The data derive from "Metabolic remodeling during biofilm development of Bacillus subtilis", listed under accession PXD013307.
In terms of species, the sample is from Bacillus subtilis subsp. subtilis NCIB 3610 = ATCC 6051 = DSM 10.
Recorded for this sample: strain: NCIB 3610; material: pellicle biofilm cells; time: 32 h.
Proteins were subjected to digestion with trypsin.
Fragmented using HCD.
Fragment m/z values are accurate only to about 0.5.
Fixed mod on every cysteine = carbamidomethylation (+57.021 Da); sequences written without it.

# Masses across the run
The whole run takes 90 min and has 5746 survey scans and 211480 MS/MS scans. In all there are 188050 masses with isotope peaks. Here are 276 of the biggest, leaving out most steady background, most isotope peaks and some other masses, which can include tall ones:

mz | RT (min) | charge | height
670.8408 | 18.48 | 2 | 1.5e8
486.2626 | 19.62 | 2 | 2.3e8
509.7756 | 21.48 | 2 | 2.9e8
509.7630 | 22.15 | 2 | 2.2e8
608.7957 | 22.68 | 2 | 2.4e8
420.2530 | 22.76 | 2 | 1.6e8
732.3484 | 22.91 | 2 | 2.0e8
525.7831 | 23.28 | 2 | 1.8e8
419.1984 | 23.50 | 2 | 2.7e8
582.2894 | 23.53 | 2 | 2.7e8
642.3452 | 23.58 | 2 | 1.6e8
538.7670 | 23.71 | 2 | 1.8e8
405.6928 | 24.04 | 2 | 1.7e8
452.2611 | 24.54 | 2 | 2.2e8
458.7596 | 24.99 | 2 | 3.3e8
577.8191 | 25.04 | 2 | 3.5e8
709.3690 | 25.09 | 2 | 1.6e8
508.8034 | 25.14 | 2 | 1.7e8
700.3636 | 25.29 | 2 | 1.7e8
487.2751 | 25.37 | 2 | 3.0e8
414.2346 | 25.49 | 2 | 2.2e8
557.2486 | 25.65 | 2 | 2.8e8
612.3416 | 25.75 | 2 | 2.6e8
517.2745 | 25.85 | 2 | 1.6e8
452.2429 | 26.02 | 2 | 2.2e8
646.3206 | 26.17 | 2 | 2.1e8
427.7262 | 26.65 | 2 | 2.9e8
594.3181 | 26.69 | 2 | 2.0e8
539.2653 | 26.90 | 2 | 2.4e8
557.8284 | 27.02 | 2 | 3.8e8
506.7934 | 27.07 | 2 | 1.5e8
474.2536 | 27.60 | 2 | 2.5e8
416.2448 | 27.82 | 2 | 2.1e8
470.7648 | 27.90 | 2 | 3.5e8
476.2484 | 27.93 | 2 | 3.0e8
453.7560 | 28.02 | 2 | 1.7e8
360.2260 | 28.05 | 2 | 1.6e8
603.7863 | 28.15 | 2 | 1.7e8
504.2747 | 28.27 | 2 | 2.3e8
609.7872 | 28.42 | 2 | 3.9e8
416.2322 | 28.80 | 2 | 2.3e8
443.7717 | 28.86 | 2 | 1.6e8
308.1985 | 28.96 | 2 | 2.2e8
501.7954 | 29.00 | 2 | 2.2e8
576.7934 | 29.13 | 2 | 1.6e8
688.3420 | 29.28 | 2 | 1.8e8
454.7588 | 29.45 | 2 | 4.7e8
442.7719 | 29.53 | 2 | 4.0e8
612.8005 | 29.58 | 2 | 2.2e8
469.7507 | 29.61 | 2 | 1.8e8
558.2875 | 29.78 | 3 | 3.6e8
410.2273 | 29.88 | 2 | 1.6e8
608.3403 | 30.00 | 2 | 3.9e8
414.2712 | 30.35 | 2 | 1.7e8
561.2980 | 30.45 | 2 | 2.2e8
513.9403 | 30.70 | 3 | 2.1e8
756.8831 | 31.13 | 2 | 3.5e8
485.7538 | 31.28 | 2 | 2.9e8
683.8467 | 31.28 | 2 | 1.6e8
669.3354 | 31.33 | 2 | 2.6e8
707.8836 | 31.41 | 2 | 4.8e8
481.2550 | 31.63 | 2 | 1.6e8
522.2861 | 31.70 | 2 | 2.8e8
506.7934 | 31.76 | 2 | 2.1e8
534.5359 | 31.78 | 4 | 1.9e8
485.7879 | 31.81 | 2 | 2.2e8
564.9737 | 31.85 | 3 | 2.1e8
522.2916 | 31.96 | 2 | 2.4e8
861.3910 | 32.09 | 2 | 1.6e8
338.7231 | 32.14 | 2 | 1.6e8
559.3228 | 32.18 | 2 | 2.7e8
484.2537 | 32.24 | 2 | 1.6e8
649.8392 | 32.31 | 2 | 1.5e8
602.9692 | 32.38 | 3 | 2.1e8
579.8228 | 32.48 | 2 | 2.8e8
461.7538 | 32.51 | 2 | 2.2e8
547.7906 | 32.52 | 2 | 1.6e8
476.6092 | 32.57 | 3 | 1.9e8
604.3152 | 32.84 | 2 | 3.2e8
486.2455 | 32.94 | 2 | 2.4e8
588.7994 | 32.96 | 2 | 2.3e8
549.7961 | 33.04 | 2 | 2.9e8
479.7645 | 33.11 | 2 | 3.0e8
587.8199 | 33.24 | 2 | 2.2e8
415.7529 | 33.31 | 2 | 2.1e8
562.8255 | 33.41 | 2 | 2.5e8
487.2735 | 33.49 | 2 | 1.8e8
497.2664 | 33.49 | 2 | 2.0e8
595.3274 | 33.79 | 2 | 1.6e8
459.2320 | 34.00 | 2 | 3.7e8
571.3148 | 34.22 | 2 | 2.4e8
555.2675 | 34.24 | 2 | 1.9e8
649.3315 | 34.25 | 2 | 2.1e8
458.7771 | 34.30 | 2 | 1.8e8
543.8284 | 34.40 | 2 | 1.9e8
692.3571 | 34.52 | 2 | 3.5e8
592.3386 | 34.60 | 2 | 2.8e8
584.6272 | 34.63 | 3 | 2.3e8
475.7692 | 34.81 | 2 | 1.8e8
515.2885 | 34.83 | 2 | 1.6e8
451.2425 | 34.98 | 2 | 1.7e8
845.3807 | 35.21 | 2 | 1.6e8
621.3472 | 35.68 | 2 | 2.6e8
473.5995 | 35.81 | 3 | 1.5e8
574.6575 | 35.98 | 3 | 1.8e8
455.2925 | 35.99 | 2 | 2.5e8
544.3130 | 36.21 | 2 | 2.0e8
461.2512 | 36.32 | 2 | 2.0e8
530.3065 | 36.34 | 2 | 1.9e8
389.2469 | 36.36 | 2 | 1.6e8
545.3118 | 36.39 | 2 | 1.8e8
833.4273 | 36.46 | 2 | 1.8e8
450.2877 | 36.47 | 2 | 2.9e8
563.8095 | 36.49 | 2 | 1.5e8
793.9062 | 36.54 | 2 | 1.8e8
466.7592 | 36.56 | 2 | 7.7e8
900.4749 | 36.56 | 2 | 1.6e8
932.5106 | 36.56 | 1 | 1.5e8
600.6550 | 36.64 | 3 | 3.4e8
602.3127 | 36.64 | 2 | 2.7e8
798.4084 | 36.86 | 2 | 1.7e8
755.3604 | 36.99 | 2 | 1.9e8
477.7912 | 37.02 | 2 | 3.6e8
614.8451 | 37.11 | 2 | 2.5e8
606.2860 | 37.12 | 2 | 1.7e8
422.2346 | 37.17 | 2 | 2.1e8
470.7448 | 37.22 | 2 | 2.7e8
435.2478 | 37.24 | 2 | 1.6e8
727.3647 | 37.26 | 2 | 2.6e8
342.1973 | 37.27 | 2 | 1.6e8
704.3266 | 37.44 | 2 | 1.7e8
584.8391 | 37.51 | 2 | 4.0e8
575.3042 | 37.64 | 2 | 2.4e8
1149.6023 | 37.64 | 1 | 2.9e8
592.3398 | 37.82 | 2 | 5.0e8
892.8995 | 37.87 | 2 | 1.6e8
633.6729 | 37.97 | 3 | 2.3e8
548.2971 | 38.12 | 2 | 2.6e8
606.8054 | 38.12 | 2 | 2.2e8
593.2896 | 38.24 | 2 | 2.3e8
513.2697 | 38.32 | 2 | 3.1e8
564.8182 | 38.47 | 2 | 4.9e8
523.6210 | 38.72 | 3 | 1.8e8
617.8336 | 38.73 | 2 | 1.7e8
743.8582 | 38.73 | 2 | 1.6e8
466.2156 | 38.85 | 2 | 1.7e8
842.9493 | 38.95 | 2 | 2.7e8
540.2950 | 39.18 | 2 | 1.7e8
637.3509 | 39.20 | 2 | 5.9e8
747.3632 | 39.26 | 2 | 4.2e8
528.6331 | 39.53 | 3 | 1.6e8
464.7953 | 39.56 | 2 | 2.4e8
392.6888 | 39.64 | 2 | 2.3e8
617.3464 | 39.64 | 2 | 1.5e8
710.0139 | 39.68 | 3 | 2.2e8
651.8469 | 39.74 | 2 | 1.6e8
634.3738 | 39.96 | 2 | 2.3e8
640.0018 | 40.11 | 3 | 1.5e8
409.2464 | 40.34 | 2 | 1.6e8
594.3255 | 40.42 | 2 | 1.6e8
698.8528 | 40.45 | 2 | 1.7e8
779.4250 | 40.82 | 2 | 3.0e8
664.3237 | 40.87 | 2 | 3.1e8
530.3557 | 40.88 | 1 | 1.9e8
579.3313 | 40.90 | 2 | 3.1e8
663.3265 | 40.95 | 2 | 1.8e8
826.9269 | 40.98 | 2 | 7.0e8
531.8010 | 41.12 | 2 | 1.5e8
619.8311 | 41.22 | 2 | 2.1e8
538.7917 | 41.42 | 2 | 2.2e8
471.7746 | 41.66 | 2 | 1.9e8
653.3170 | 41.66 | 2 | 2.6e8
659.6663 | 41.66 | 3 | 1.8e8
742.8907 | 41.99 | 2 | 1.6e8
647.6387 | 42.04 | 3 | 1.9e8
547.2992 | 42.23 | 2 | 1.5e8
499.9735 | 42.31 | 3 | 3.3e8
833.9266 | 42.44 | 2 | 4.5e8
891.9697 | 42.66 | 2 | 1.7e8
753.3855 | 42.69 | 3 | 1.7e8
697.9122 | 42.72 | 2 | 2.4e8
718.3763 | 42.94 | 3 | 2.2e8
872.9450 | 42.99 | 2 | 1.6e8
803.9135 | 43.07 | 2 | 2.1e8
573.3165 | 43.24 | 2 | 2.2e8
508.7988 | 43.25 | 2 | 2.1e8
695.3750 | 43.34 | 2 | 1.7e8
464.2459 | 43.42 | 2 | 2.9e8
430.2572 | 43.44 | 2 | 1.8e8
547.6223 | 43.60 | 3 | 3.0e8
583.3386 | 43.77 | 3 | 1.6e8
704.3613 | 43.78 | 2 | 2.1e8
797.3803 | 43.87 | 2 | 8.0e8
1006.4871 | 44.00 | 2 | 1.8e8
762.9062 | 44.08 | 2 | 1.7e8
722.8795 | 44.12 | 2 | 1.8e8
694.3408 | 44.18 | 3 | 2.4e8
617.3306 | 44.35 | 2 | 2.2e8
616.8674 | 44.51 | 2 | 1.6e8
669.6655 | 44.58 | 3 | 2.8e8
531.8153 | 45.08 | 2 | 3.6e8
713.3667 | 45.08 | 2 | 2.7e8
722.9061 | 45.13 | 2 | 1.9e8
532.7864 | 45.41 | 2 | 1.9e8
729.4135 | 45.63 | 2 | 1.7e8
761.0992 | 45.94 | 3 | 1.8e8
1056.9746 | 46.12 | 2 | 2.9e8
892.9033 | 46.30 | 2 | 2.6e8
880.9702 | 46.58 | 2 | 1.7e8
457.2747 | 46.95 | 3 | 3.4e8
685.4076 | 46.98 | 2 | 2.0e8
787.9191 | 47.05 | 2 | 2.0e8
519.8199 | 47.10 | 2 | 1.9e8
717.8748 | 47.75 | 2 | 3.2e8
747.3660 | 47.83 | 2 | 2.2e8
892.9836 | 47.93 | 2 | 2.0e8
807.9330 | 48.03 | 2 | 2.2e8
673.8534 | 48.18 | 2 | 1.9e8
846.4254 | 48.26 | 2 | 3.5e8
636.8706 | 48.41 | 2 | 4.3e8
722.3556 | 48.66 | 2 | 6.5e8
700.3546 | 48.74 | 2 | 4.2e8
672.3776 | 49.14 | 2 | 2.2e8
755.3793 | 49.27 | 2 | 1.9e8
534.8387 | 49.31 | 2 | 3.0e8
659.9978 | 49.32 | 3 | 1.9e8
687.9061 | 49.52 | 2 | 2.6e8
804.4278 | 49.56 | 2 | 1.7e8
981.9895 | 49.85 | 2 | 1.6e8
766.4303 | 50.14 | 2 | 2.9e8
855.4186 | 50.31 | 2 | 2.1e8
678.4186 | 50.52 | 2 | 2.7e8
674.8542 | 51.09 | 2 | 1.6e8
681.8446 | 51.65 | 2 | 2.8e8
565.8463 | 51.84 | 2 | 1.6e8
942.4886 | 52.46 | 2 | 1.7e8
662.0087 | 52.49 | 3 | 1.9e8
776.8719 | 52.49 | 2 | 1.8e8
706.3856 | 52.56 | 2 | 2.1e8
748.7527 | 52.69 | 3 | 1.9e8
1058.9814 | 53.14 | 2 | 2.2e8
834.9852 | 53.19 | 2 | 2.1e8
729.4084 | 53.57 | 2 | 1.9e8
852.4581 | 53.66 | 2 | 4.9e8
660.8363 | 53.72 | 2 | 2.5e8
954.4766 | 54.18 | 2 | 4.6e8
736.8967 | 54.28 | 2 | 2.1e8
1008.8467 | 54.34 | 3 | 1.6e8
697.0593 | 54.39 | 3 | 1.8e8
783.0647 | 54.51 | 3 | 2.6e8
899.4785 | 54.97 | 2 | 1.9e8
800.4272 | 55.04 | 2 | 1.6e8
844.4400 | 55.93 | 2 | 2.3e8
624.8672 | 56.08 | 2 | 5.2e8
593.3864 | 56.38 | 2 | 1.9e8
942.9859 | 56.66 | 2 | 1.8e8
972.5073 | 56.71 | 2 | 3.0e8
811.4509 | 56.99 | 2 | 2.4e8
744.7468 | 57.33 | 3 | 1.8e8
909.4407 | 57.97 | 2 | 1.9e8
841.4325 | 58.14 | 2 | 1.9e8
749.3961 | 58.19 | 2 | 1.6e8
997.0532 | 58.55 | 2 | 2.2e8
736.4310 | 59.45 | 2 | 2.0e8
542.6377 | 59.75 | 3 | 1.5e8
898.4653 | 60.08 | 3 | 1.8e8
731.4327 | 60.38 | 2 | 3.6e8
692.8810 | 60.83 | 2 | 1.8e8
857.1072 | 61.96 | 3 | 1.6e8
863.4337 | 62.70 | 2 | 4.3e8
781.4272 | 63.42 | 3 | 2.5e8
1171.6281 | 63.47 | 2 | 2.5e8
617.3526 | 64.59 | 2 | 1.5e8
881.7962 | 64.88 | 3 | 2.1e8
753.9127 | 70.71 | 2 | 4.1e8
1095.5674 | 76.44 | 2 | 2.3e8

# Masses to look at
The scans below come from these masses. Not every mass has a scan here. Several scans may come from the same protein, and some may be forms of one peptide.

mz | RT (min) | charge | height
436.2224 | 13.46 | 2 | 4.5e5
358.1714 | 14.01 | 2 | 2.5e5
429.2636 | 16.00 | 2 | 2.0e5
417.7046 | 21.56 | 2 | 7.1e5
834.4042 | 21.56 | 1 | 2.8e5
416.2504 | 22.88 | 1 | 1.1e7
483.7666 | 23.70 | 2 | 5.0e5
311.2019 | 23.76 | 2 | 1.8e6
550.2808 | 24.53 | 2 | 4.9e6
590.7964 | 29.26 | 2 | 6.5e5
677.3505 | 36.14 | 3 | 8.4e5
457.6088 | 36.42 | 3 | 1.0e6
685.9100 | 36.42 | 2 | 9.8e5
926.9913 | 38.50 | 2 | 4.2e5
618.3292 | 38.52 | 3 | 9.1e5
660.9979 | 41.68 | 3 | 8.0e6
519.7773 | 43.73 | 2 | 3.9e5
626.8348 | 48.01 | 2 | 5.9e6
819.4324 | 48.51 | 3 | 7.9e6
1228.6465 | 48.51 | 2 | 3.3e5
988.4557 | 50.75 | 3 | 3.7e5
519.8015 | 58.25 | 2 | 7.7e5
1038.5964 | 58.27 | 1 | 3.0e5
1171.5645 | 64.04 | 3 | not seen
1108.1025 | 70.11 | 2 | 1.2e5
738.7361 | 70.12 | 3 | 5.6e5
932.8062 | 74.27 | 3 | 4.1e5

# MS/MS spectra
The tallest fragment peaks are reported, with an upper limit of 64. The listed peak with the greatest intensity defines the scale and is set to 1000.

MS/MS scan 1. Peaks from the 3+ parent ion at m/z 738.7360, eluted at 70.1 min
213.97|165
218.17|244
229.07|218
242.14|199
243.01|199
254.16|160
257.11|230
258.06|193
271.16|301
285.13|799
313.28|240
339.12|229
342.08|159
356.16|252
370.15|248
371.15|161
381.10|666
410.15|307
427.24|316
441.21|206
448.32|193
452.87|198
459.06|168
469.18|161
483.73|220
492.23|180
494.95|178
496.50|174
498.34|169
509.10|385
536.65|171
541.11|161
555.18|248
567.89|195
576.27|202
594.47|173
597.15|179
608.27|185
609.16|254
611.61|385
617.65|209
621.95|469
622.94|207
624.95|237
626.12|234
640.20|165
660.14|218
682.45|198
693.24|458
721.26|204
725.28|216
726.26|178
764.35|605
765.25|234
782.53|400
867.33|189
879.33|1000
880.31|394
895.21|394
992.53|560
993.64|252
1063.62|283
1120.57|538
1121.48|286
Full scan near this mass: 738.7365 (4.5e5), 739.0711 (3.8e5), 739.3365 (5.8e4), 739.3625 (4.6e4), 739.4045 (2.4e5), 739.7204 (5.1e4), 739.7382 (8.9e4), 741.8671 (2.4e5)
Explained peaks:
218.17 y2
381.10 y3
509.10 y4
693.24 y6
764.35 y7
879.33 y8
992.53 y9
1063.62 y10
1120.57 y11
624.95 y12++
285.13 b3
356.16 b4
427.24 b5
555.18 b6
725.28 b8
782.53 b9
483.73 b11++
576.27 b13++
611.61 b14++
492.23 y4-NH3
339.12 b4-NH3
410.15 b5-NH3
608.27 b7-H2O
609.16 b7-NH3
257.11 a3
765.25 y7 isotope
880.31 y8 isotope
993.64 y9 isotope
1121.48 y11 isotope
Top hit: NGIAAQAVGIAQGALDAALQYAK
Match confidence: secure
Source protein: Acyl-CoA dehydrogenase (acdA, P45867)

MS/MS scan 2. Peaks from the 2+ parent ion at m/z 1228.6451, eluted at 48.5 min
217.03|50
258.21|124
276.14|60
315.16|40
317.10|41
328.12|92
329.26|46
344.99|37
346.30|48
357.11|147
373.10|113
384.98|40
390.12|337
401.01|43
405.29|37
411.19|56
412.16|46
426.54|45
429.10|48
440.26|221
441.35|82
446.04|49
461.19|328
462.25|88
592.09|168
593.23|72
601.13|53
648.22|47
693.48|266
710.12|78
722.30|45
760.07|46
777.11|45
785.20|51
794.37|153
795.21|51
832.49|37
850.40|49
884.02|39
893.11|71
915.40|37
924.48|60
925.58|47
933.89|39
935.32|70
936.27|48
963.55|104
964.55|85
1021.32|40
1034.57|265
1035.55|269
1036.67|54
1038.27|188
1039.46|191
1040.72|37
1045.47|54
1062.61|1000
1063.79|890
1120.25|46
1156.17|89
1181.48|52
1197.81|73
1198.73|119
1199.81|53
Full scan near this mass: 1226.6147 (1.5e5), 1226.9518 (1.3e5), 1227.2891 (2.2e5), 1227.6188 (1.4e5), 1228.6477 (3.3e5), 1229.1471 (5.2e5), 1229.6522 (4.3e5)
Explained peaks:
276.14 y2
390.12 y3
461.19 y4
592.09 y5
693.48 y6
794.37 y7
1038.27 y9
440.26 b4
722.30 b7
850.40 b8
963.55 b9
1062.61 b10
258.21 y2-H2O
373.10 y3-NH3
1181.48 y10-NH3
832.49 b8-H2O
1034.57 a10
441.35 b4 isotope
462.25 y4 isotope
593.23 y5 isotope
795.21 y7 isotope
Top hit: IGIRPGQQIVPVCPFTTMANEK
Match confidence: secure
Source protein: Putative aminopeptidase YtoP (ytoP, O34924)

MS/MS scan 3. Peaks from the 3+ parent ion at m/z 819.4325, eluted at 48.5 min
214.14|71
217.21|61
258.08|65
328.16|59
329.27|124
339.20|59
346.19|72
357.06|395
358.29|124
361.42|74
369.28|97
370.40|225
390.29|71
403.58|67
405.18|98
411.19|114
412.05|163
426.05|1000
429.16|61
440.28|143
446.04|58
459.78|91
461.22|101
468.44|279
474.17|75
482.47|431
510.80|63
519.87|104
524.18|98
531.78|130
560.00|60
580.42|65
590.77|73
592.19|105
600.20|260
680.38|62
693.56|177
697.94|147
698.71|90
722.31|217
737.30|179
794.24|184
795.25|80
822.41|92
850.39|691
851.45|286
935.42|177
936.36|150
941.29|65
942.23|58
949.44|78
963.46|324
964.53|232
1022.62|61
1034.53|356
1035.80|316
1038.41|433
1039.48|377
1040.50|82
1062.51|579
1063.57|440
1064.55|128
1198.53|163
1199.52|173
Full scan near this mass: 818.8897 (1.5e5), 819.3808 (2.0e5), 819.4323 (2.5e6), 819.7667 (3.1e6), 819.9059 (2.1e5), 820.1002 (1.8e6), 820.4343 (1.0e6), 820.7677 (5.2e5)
Same neutral mass as scan 2, in a different charge state and at about the same time. Shared peaks include scan 2's b7, b8, b9, b10, y4, y5, y7 and y9.
Explained peaks:
461.22 y4
592.19 y5
794.24 y7
941.29 y8
1038.41 y9
519.87 y9++
1198.53 y10
697.94 y12++
440.28 b4
722.31 b7
850.39 b8
426.05 b8++
963.46 b9
482.47 b9++
1062.51 b10
531.78 b10++
580.42 b11++
258.08 y2-H2O
822.41 a8
1034.53 b19++ or a10
795.25 y7 isotope
851.45 b8 isotope
964.53 b9 isotope
1063.57 b10 isotope
Top hit: IGIRPGQQIVPVCPFTTMANEK
Match confidence: secure
Source protein: Putative aminopeptidase YtoP (ytoP, O34924)

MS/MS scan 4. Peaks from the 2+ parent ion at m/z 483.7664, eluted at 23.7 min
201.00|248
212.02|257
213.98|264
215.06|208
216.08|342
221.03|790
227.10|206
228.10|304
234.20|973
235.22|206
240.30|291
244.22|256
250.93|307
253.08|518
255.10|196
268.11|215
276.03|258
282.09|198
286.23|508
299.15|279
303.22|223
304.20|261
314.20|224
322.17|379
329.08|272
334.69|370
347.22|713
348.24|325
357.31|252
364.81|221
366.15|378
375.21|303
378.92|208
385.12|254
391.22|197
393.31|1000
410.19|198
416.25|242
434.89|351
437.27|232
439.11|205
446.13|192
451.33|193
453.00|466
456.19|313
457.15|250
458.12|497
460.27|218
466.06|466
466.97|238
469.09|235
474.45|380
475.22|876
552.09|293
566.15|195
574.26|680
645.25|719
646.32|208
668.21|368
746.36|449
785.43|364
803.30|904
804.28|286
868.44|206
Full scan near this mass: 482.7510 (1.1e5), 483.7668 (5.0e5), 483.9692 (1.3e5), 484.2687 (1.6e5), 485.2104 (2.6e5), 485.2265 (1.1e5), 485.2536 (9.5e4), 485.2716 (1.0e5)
Explained peaks:
234.20 y2
347.22 y3
475.22 y4
574.26 y5
645.25 y6
746.36 y7
803.30 y8
221.03 b2
322.17 b3
329.08 y3-H2O
304.20 b3-H2O
474.45 precursor-H2O++
646.32 y6 isotope
804.28 y8 isotope
Top hit: YGTAVQISK
Match confidence: secure
Source protein: N-acetylmuramoyl-L-alanine amidase LytC (lytC, Q02114)

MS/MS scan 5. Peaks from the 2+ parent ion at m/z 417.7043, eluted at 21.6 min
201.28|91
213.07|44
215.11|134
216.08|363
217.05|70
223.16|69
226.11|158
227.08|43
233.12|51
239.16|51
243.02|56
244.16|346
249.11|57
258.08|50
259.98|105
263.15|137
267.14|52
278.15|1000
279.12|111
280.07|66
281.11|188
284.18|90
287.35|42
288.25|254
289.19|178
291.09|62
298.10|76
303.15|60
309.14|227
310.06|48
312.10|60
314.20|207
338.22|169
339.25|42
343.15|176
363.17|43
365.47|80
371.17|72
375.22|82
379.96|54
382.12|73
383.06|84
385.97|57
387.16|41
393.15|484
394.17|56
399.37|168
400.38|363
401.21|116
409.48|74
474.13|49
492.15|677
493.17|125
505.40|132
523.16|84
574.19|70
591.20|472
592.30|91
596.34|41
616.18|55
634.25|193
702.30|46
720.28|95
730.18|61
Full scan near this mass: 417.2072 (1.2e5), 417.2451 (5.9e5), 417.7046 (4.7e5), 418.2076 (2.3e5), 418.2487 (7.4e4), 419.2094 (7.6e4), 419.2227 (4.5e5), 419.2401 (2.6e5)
Explained peaks:
278.15 y2
393.15 y3
492.15 y4
591.20 y5
720.28 y6
244.16 b2
343.15 b3
375.22 y3-H2O
474.13 y4-H2O
702.30 y6-H2O
226.11 b2-H2O
216.08 a2
394.17 y3 isotope
493.17 y4 isotope
592.30 y5 isotope
Top hit: NEVVDMK
Match confidence: secure
Source protein: Polyisoprenyl-teichoic acid--peptidoglycan teichoic acid transferase TagV (tagV, P96499)

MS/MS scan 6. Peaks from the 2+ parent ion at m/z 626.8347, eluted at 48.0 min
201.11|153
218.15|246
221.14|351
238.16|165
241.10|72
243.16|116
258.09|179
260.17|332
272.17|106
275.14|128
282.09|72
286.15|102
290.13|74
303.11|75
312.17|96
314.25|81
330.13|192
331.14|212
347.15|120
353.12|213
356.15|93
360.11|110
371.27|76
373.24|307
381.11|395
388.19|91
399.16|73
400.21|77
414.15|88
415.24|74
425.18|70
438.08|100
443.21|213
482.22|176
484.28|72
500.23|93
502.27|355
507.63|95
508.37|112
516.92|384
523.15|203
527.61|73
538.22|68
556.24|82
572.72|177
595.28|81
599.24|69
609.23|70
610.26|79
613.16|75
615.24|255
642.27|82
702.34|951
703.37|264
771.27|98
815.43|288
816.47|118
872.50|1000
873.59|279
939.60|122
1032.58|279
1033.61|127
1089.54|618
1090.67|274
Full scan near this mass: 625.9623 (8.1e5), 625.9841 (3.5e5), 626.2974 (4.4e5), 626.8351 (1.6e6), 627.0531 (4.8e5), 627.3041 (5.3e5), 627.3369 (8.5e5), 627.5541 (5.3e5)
Explained peaks:
260.17 y2
373.24 y3
502.27 y4
615.24 y5
702.34 y6
815.43 y7
872.50 y8
1032.58 y9
516.92 y9++
1089.54 y10
221.14 b2
381.11 b3
438.08 b4
243.16 y2-NH3
484.28 y4-H2O
353.12 a3
523.15 a5
610.26 a6
703.37 y6 isotope
816.47 y7 isotope
873.59 y8 isotope
1033.61 y9 isotope
1090.67 y10 isotope
Top hit: YGCGLSIELLK
Match confidence: secure
Source protein: Putative aminopeptidase YtoP (ytoP, O34924)

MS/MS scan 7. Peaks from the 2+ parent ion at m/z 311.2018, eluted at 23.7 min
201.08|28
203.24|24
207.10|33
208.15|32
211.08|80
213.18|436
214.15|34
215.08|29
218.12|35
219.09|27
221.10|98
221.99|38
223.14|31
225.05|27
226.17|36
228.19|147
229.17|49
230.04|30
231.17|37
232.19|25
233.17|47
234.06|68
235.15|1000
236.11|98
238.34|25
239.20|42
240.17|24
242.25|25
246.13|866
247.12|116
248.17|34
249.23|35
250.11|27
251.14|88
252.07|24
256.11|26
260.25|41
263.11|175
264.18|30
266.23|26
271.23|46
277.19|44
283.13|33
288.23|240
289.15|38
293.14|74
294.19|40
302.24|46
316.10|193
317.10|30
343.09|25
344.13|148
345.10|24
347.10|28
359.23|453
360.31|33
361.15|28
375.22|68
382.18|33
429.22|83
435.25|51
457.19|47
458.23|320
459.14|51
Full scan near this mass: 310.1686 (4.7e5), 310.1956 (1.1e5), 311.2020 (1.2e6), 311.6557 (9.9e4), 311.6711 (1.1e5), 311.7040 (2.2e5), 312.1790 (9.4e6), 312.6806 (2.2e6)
Explained peaks: no ion series assigned
Top hit: unidentified

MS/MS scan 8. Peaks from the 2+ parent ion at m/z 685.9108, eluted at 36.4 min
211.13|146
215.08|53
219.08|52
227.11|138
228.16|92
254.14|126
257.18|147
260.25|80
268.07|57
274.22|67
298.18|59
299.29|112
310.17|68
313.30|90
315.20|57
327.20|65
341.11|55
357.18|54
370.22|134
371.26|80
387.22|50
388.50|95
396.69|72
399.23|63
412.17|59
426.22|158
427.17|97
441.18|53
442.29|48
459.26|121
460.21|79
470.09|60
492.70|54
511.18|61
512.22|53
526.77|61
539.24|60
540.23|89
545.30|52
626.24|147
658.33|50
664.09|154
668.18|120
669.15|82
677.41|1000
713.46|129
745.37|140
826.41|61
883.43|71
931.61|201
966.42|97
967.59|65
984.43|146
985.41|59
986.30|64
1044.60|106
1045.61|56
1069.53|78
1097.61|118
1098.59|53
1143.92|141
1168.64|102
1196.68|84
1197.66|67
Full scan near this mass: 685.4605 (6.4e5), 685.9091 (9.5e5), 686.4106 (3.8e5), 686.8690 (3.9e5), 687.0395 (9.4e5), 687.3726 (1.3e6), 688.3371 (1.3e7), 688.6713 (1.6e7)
Explained peaks:
274.22 y2
387.22 y3
545.30 y5
658.33 y6
745.37 y7
931.61 y9
1044.60 y10
1143.92 y11
327.20 b3
626.24 b6
713.46 b7
826.41 b8
883.43 b9
984.43 b10
1097.61 b11
1196.68 b12
257.18 y2-NH3
370.22 y3-NH3
211.13 b2-NH3
310.17 b3-NH3
966.42 b10-H2O
299.29 a3
412.17 a4
985.41 b10 isotope
1045.61 y10 isotope
1098.59 b11 isotope
Top hit: RAVIGESIGTIVR
Match confidence: secure
Source protein: Uridylate kinase (pyrH, O31749)

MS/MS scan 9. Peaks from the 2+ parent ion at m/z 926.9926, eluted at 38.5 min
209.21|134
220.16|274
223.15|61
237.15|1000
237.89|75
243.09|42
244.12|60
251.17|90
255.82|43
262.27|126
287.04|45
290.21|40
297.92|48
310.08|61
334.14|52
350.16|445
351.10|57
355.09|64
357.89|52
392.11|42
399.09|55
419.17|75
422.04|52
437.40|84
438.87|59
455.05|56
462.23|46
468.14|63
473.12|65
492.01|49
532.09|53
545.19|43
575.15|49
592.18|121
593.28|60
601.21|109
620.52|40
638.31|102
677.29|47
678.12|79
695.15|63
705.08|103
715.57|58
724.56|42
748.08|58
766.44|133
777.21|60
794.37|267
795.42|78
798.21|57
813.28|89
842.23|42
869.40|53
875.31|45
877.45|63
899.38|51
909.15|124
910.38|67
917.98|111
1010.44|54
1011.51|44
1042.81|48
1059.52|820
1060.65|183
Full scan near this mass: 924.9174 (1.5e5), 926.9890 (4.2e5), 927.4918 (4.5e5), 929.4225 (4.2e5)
Explained peaks:
262.27 y2
422.04 y3
592.18 y5
705.08 y6
875.31 y8
1059.52 y10
237.15 b2
350.16 b3
437.40 b4
638.31 b6
794.37 b8
244.12 y2-H2O
419.17 b4-H2O
677.29 b7-H2O
777.21 b8-NH3
209.21 a2
766.44 a8
917.98 precursor-H2O++
351.10 b3 isotope
593.28 y5 isotope
795.42 b8 isotope
1060.65 y10 isotope
Top hit: VHISNSGVPSAVIGICSR
Match confidence: secure
Source protein: Putative aminopeptidase YtoP (ytoP, O34924)

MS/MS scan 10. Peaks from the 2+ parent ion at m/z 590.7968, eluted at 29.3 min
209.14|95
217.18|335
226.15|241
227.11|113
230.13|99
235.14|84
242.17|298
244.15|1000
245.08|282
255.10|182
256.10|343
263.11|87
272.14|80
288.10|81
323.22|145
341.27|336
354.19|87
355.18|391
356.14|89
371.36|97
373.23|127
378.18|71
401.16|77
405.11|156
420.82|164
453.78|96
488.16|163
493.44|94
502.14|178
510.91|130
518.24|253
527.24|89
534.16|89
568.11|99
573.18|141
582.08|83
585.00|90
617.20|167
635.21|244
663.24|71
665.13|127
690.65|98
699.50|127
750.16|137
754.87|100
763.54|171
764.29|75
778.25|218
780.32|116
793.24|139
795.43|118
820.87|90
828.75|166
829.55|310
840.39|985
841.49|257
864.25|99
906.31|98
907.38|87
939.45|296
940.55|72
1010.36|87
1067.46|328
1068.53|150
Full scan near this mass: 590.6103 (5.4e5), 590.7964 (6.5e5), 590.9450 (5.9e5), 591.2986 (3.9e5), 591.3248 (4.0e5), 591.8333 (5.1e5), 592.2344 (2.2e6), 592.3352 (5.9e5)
Explained peaks:
405.11 y4
518.24 y5
617.20 y6
780.32 y7
1010.36 y9
1067.46 y10
534.16 y10++
401.16 b4
663.24 b6
1068.53 y10 isotope
Top hit: IGDDYVLNGSK
Match confidence: probable
Source protein: Acyl-CoA dehydrogenase (acdA, P45867)

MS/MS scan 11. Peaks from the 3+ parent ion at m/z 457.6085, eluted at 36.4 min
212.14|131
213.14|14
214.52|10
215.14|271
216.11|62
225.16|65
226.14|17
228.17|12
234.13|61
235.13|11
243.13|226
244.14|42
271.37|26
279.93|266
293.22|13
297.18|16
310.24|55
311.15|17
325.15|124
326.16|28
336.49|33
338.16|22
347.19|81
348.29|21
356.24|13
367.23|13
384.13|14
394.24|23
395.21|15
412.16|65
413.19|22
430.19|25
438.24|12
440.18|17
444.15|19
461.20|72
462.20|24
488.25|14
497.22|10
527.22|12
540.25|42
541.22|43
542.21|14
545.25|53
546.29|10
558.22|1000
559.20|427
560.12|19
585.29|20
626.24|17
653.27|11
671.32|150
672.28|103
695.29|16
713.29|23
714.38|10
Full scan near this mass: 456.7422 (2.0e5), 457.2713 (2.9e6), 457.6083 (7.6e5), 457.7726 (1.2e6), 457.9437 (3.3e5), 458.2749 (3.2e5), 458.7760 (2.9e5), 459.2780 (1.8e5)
Explained peaks:
545.25 y5
713.29 b7
310.24 b3-NH3
546.29 y5 isotope
714.38 b7 isotope
Top hit: RAVIGESIGTIVR
Match confidence: probable
Source protein: Uridylate kinase (pyrH, O31749)

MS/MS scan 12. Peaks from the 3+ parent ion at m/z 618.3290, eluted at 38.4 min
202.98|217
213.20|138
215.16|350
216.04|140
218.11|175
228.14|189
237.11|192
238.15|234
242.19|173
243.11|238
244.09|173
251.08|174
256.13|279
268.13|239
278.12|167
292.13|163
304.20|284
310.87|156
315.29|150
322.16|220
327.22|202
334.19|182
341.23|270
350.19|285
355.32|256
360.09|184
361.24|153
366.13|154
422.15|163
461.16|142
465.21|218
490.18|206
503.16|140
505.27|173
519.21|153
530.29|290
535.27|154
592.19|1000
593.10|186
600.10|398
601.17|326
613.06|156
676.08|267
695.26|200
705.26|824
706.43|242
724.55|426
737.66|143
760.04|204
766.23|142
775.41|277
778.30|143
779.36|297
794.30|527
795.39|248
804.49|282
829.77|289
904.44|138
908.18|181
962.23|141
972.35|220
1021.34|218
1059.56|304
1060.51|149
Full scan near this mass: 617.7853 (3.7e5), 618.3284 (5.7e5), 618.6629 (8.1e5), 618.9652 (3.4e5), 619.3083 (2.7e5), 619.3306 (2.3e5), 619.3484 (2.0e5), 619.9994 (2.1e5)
Same neutral mass as scan 9, in a different charge state and at about the same time. Recurring here: scan 9's b2, b3, b8, y3, y5, y6 and y10.
Explained peaks:
422.15 y3
535.27 y4
592.19 y5
705.26 y6
804.49 y7
1059.56 y10
530.29 y10++
237.11 b2
350.19 b3
695.26 b7
794.30 b8
322.16 a3
593.10 y5 isotope
706.43 y6 isotope
795.39 b8 isotope
1060.51 y10 isotope
Top hit: VHISNSGVPSAVIGICSR
Match confidence: secure
Source protein: Putative aminopeptidase YtoP (ytoP, O34924)

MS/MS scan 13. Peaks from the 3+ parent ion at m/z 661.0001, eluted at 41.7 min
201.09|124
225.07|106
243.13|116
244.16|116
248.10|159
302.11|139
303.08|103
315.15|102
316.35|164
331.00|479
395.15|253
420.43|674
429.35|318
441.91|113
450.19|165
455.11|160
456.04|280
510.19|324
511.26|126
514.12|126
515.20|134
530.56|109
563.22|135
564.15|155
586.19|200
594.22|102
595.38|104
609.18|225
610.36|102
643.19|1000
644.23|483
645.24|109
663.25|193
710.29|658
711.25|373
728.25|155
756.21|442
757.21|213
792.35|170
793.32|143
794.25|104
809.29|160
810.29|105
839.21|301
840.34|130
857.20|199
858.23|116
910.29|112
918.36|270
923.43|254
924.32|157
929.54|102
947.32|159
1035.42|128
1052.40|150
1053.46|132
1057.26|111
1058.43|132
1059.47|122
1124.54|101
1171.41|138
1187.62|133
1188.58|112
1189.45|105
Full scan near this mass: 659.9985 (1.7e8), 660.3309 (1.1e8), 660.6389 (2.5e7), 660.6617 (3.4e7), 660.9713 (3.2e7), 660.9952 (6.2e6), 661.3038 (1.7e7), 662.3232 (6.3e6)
Explained peaks:
420.43 y4
1124.54 y11
563.22 y11++
756.21 b7
429.35 b8++
839.21 b16++
918.36 b18++
510.19 b5-H2O
201.09 a2
511.26 b5-H2O isotope
757.21 b7 isotope
Top hit: MPSVLVETAFITNASDASK
Match confidence: probable
Source protein: N-acetylmuramoyl-L-alanine amidase LytC (lytC, Q02114)

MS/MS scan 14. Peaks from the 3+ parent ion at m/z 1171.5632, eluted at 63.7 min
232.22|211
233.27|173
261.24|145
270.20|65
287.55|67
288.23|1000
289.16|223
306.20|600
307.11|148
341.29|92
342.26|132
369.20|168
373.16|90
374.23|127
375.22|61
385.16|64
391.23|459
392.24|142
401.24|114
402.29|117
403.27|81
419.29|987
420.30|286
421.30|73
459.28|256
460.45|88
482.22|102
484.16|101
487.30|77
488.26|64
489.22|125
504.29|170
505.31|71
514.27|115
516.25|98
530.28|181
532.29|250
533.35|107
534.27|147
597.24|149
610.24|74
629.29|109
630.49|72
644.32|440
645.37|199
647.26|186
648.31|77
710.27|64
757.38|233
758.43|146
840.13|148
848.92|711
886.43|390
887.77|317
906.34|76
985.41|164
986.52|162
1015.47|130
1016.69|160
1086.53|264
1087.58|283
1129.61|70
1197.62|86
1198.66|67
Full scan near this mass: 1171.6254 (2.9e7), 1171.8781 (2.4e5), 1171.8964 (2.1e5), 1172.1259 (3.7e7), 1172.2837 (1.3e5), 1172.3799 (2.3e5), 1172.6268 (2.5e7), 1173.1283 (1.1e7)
Explained peaks: no ion series assigned
Top hit: no reliable match

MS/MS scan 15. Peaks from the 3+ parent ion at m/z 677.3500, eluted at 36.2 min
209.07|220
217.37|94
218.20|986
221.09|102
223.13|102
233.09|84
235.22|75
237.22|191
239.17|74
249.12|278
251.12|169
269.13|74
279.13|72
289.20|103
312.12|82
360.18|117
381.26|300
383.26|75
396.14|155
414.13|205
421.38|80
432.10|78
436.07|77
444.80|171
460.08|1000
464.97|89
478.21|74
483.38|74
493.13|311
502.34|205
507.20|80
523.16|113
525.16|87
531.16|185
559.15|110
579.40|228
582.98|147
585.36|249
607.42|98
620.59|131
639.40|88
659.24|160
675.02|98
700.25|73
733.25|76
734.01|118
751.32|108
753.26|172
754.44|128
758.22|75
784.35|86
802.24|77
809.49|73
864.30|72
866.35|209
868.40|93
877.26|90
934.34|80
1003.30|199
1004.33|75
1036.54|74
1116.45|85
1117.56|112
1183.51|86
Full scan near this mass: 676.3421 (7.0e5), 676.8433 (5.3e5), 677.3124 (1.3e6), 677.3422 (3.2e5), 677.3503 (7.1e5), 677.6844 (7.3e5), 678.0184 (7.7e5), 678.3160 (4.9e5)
Explained peaks:
218.20 y2
289.20 y3
360.18 y4
523.16 y5
753.26 y7
866.35 y8
1003.30 y9
502.34 y9++
1116.45 y10
559.15 y10++
758.22 y14++
877.26 y16++
585.36 y16+++
414.13 b3
700.25 b6
582.98 b10++
639.40 b11++
493.13 y9-H2O++
868.40 y16-H2O++
396.14 b3-H2O
784.35 b7-NH3
249.12 a2
1004.33 y9 isotope
Top hit: YIHTNATIIHIDDYAAAK
Match confidence: secure
Source protein: Putative aminopeptidase YtoP (ytoP, O34924)

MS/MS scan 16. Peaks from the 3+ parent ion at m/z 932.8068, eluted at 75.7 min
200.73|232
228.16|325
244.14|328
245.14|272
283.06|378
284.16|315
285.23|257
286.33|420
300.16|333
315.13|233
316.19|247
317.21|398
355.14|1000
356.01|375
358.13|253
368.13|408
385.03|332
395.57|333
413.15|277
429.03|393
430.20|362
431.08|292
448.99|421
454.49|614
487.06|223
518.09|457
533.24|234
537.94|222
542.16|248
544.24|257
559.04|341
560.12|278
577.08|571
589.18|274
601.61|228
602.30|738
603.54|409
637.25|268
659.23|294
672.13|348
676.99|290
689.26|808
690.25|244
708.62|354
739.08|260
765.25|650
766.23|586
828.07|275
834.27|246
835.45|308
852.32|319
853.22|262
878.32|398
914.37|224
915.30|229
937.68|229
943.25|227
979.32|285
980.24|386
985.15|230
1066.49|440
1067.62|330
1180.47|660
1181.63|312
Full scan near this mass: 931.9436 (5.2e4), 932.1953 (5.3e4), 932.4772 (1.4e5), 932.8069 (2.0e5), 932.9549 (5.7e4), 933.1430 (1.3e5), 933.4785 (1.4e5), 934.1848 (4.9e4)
Explained peaks:
317.21 y3
602.30 y6
765.25 y7
878.32 y8
979.32 y9
1066.49 y10
1180.47 y11
300.16 b3
413.15 b4
689.26 b6
852.32 b7
834.27 b7-H2O
690.25 b6 isotope
1067.62 y10 isotope
1181.63 y11 isotope
Top hit: QGNIYIYPEQVYFNSTLYGDLGLK selected as M+1
Match confidence: probable
Source protein: Iron-uptake system-binding protein (feuA, P40409)

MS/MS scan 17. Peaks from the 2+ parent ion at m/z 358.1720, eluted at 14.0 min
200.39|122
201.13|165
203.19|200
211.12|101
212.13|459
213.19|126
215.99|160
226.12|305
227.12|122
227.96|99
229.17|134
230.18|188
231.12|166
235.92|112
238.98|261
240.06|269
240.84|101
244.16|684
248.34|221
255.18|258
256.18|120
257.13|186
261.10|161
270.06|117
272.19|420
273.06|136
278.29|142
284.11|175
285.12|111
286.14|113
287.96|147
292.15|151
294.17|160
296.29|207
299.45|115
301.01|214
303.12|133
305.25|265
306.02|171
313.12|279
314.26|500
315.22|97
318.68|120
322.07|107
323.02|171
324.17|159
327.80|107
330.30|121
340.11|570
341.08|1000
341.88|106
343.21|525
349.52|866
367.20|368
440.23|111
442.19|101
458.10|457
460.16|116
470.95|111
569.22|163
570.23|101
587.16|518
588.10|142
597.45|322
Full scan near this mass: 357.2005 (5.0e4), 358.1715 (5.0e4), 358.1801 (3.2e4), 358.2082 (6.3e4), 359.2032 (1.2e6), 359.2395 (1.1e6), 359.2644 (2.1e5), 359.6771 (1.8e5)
Explained peaks:
272.19 y2
343.21 y3
458.10 y4
587.16 y5
240.06 b3-H2O
349.52 precursor-H2O++
588.10 y5 isotope
Top hit: GAEDAPR
Match confidence: favoured
Source protein: Putative aminopeptidase YtoP (ytoP, O34924), if the peptide is right

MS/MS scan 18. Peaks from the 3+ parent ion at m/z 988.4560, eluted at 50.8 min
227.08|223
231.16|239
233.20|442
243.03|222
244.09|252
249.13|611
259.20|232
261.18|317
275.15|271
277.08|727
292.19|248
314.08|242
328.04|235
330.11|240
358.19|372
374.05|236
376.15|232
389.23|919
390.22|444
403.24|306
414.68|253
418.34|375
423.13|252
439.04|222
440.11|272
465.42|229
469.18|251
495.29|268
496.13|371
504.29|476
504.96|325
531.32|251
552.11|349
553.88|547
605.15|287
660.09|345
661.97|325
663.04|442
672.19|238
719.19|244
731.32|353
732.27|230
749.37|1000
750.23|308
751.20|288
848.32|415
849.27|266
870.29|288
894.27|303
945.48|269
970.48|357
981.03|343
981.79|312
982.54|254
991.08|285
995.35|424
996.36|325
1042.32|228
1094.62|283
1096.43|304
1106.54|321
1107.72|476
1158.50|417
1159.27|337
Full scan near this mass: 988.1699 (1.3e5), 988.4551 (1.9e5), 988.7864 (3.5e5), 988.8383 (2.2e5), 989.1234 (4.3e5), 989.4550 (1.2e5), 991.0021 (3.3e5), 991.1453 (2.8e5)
Explained peaks:
275.15 y3
605.15 y7
749.37 y9
848.32 y10
995.35 y11
1158.50 y12
945.48 y26+++
277.08 b2
376.15 b3
259.20 b2-H2O
249.13 a2
750.23 y9 isotope
849.27 y10 isotope
996.36 y11 isotope
Top hit: EFVLDM(ox)AETHDIPYQYFVSGGGTDAGK
Match confidence: probable
Source protein: Putative aminopeptidase YtoP (ytoP, O34924)

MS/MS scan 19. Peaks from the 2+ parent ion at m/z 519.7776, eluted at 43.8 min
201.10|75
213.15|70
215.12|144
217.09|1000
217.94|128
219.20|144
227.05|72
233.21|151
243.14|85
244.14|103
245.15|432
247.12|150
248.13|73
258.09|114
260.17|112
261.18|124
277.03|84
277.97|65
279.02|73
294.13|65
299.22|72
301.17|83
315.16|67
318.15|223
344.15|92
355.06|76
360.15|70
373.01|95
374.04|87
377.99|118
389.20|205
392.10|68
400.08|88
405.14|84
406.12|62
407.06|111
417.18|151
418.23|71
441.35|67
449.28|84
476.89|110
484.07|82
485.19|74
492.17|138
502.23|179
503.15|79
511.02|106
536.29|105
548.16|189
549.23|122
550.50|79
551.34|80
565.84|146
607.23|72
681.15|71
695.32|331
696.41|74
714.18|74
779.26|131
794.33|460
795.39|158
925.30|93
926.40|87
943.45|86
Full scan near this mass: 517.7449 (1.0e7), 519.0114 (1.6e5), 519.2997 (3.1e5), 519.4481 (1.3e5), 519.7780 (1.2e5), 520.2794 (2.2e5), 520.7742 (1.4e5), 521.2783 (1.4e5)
Explained peaks:
318.15 y3
417.18 y4
548.16 y5
695.32 y6
794.33 y7
245.15 b2
344.15 b3
227.05 b2-H2O
217.09 a2
511.02 precursor-H2O++
696.41 y6 isotope
795.39 y7 isotope
Top hit: MIVFMVNGK
Match confidence: secure
Source protein: Chemotaxis protein CheW (cheW, P39802)

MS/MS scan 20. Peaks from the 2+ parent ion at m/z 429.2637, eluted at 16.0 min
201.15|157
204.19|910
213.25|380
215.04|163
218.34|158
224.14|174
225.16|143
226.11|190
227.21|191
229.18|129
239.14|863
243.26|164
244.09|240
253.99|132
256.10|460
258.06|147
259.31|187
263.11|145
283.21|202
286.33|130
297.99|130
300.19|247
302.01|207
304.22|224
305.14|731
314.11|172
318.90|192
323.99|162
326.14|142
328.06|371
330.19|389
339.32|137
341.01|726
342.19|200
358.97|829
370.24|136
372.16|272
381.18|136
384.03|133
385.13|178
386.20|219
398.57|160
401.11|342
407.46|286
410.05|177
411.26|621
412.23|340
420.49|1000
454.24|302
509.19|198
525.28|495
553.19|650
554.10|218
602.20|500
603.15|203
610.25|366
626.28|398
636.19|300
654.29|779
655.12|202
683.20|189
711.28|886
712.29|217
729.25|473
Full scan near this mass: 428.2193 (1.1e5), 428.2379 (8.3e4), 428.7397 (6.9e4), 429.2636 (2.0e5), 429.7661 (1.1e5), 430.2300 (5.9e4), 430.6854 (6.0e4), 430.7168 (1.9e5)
Explained peaks:
204.19 y2
305.14 y3
602.20 y6
256.10 b2
454.24 b4
553.19 b5
654.29 b6
711.28 b7
386.20 y4-H2O
420.49 precursor-H2O++
554.10 b5 isotope
603.15 y6 isotope
655.12 b6 isotope
712.29 b7 isotope
Top hit: VRPTVTGK
Match confidence: probable
Source protein: Protoheme IX farnesyltransferase 2 (ctaB2, P24009)

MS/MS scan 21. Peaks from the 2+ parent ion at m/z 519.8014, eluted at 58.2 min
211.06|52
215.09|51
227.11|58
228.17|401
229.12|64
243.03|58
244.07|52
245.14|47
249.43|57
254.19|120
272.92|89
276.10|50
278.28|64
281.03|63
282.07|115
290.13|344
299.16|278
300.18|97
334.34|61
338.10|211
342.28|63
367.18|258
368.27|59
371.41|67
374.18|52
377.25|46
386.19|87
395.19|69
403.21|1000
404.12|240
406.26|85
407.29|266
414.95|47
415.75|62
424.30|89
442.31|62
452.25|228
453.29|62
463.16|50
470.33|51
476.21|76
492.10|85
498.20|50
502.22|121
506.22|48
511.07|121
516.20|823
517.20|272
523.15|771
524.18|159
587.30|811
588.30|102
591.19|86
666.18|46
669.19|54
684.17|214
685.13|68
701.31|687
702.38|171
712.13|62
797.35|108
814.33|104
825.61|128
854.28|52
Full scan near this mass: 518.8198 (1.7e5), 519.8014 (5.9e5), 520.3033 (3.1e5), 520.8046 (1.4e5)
Explained peaks:
290.13 y2
403.21 y3
516.20 y4
587.30 y5
701.31 y6
814.33 y7
338.10 b3
452.25 b4
523.15 b5
386.19 y3-NH3
498.20 y4-H2O
797.35 y7-NH3
506.22 b5-NH3
511.07 precursor-H2O++
404.12 y3 isotope
453.29 b4 isotope
517.20 y4 isotope
524.18 b5 isotope
588.30 y5 isotope
702.38 y6 isotope
Top hit: (pyro)-QILNALIDR
Match confidence: secure
Source protein: Polyisoprenyl-teichoic acid--peptidoglycan teichoic acid transferase TagV (tagV, P96499)

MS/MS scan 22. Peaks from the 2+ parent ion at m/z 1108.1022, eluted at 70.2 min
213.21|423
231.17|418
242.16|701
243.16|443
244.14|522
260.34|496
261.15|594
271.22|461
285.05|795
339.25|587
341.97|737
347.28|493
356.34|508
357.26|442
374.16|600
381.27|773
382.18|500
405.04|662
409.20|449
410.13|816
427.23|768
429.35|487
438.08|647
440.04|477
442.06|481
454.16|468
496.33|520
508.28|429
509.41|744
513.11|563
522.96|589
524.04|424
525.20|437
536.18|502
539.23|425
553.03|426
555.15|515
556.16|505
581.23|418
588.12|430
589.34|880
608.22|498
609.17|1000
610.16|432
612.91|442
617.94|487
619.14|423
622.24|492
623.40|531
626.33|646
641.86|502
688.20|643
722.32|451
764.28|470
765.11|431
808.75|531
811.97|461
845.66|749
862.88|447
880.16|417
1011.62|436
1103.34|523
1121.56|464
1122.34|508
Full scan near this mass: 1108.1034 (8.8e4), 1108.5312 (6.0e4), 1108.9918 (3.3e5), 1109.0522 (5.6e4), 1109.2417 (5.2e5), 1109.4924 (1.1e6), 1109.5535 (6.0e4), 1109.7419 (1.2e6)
Explained peaks:
381.27 y3
509.41 y4
622.24 y5
285.05 b3
356.34 b4
427.23 b5
555.15 b6
626.33 b7
409.20 b5-H2O
764.28 y7 or b9-H2O
Top hit: NGIAAQAVGIAQGALDAALQYAK selected as M+1
Match confidence: probable
Source protein: Acyl-CoA dehydrogenase (acdA, P45867)

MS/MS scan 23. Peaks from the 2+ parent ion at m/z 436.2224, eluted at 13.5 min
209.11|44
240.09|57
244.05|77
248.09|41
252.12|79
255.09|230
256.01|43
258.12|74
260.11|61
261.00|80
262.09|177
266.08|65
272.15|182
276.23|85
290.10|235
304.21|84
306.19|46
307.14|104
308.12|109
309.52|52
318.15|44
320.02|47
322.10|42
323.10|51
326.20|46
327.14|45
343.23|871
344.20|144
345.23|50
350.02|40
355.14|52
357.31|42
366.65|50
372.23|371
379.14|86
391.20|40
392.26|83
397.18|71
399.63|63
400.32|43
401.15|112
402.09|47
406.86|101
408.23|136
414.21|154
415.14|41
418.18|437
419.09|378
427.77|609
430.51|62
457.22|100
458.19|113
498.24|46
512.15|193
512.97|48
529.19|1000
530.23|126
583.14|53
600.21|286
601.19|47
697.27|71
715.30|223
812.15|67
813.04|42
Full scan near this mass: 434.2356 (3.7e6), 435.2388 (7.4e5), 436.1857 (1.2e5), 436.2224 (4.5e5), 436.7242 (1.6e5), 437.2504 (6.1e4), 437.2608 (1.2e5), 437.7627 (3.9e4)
Explained peaks:
272.15 y2
343.23 y3
458.19 y4
715.30 y7
414.21 b4
529.19 b5
600.21 b6
255.09 y2-NH3
326.20 y3-NH3
397.18 b4-NH3
512.15 b5-NH3
583.14 b6-NH3
415.14 b4 isotope
512.97 b5-NH3 isotope
530.23 b5 isotope
601.19 b6 isotope
Top hit: RGAEDAPR
Match confidence: secure
Source protein: Putative aminopeptidase YtoP (ytoP, O34924)

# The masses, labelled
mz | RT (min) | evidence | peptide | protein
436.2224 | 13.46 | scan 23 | RGAEDAPR | ytoP
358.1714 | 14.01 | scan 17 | GAEDAPR (uncertain) | ytoP, if the peptide is right
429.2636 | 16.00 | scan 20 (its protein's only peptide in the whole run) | VRPTVTGK | ctaB2 (rests on one peptide)
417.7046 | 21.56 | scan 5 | NEVVDMK | tagV
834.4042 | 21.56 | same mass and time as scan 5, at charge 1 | NEVVDMK | tagV
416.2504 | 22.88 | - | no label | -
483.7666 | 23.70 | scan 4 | YGTAVQISK | lytC
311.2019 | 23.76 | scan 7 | no label | -
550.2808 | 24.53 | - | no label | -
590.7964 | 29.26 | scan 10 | IGDDYVLNGSK | acdA
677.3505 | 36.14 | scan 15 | YIHTNATIIHIDDYAAAK | ytoP
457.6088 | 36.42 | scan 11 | RAVIGESIGTIVR | pyrH
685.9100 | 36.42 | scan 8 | RAVIGESIGTIVR | pyrH
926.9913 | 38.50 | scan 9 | VHISNSGVPSAVIGICSR | ytoP
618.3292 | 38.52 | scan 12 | VHISNSGVPSAVIGICSR | ytoP
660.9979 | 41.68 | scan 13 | MPSVLVETAFITNASDASK | lytC
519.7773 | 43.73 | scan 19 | MIVFMVNGK | cheW
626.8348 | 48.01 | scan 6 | YGCGLSIELLK | ytoP
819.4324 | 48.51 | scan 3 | IGIRPGQQIVPVCPFTTMANEK | ytoP
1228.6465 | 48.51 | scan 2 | IGIRPGQQIVPVCPFTTMANEK | ytoP
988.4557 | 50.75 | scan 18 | EFVLDM(ox)AETHDIPYQYFVSGGGTDAGK | ytoP
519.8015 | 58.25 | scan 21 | (pyro)-QILNALIDR | tagV
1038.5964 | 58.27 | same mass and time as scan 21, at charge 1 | (pyro)-QILNALIDR | tagV
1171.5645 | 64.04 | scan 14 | no label | -
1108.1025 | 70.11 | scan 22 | NGIAAQAVGIAQGALDAALQYAK selected as M+1 | acdA
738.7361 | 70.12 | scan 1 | NGIAAQAVGIAQGALDAALQYAK | acdA
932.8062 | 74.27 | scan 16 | QGNIYIYPEQVYFNSTLYGDLGLK selected as M+1 | feuA

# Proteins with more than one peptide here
- Scans 1, 10 and 22: 2 peptides of Acyl-CoA dehydrogenase (acdA, P45867). These scans cover residues 144-154 and 244-266 of its 379 residues.
- Scans 2, 3, 6, 9, 12, 15, 18 and 23: 6 peptides of Putative aminopeptidase YtoP (ytoP, O34924). These scans cover residues 53-60, 151-172, 183-193 and 273-335 of its 357 residues. Scan 17 may belong here too.
- Scans 4 and 13: 2 peptides of N-acetylmuramoyl-L-alanine amidase LytC (lytC, Q02114). These scans cover residues 37-45 and 455-473 of its 496 residues.
- Scans 5 and 21: 2 peptides of Polyisoprenyl-teichoic acid--peptidoglycan teichoic acid transferase TagV (tagV, P96499). These scans cover residues 67-73 and 237-245 of its 391 residues.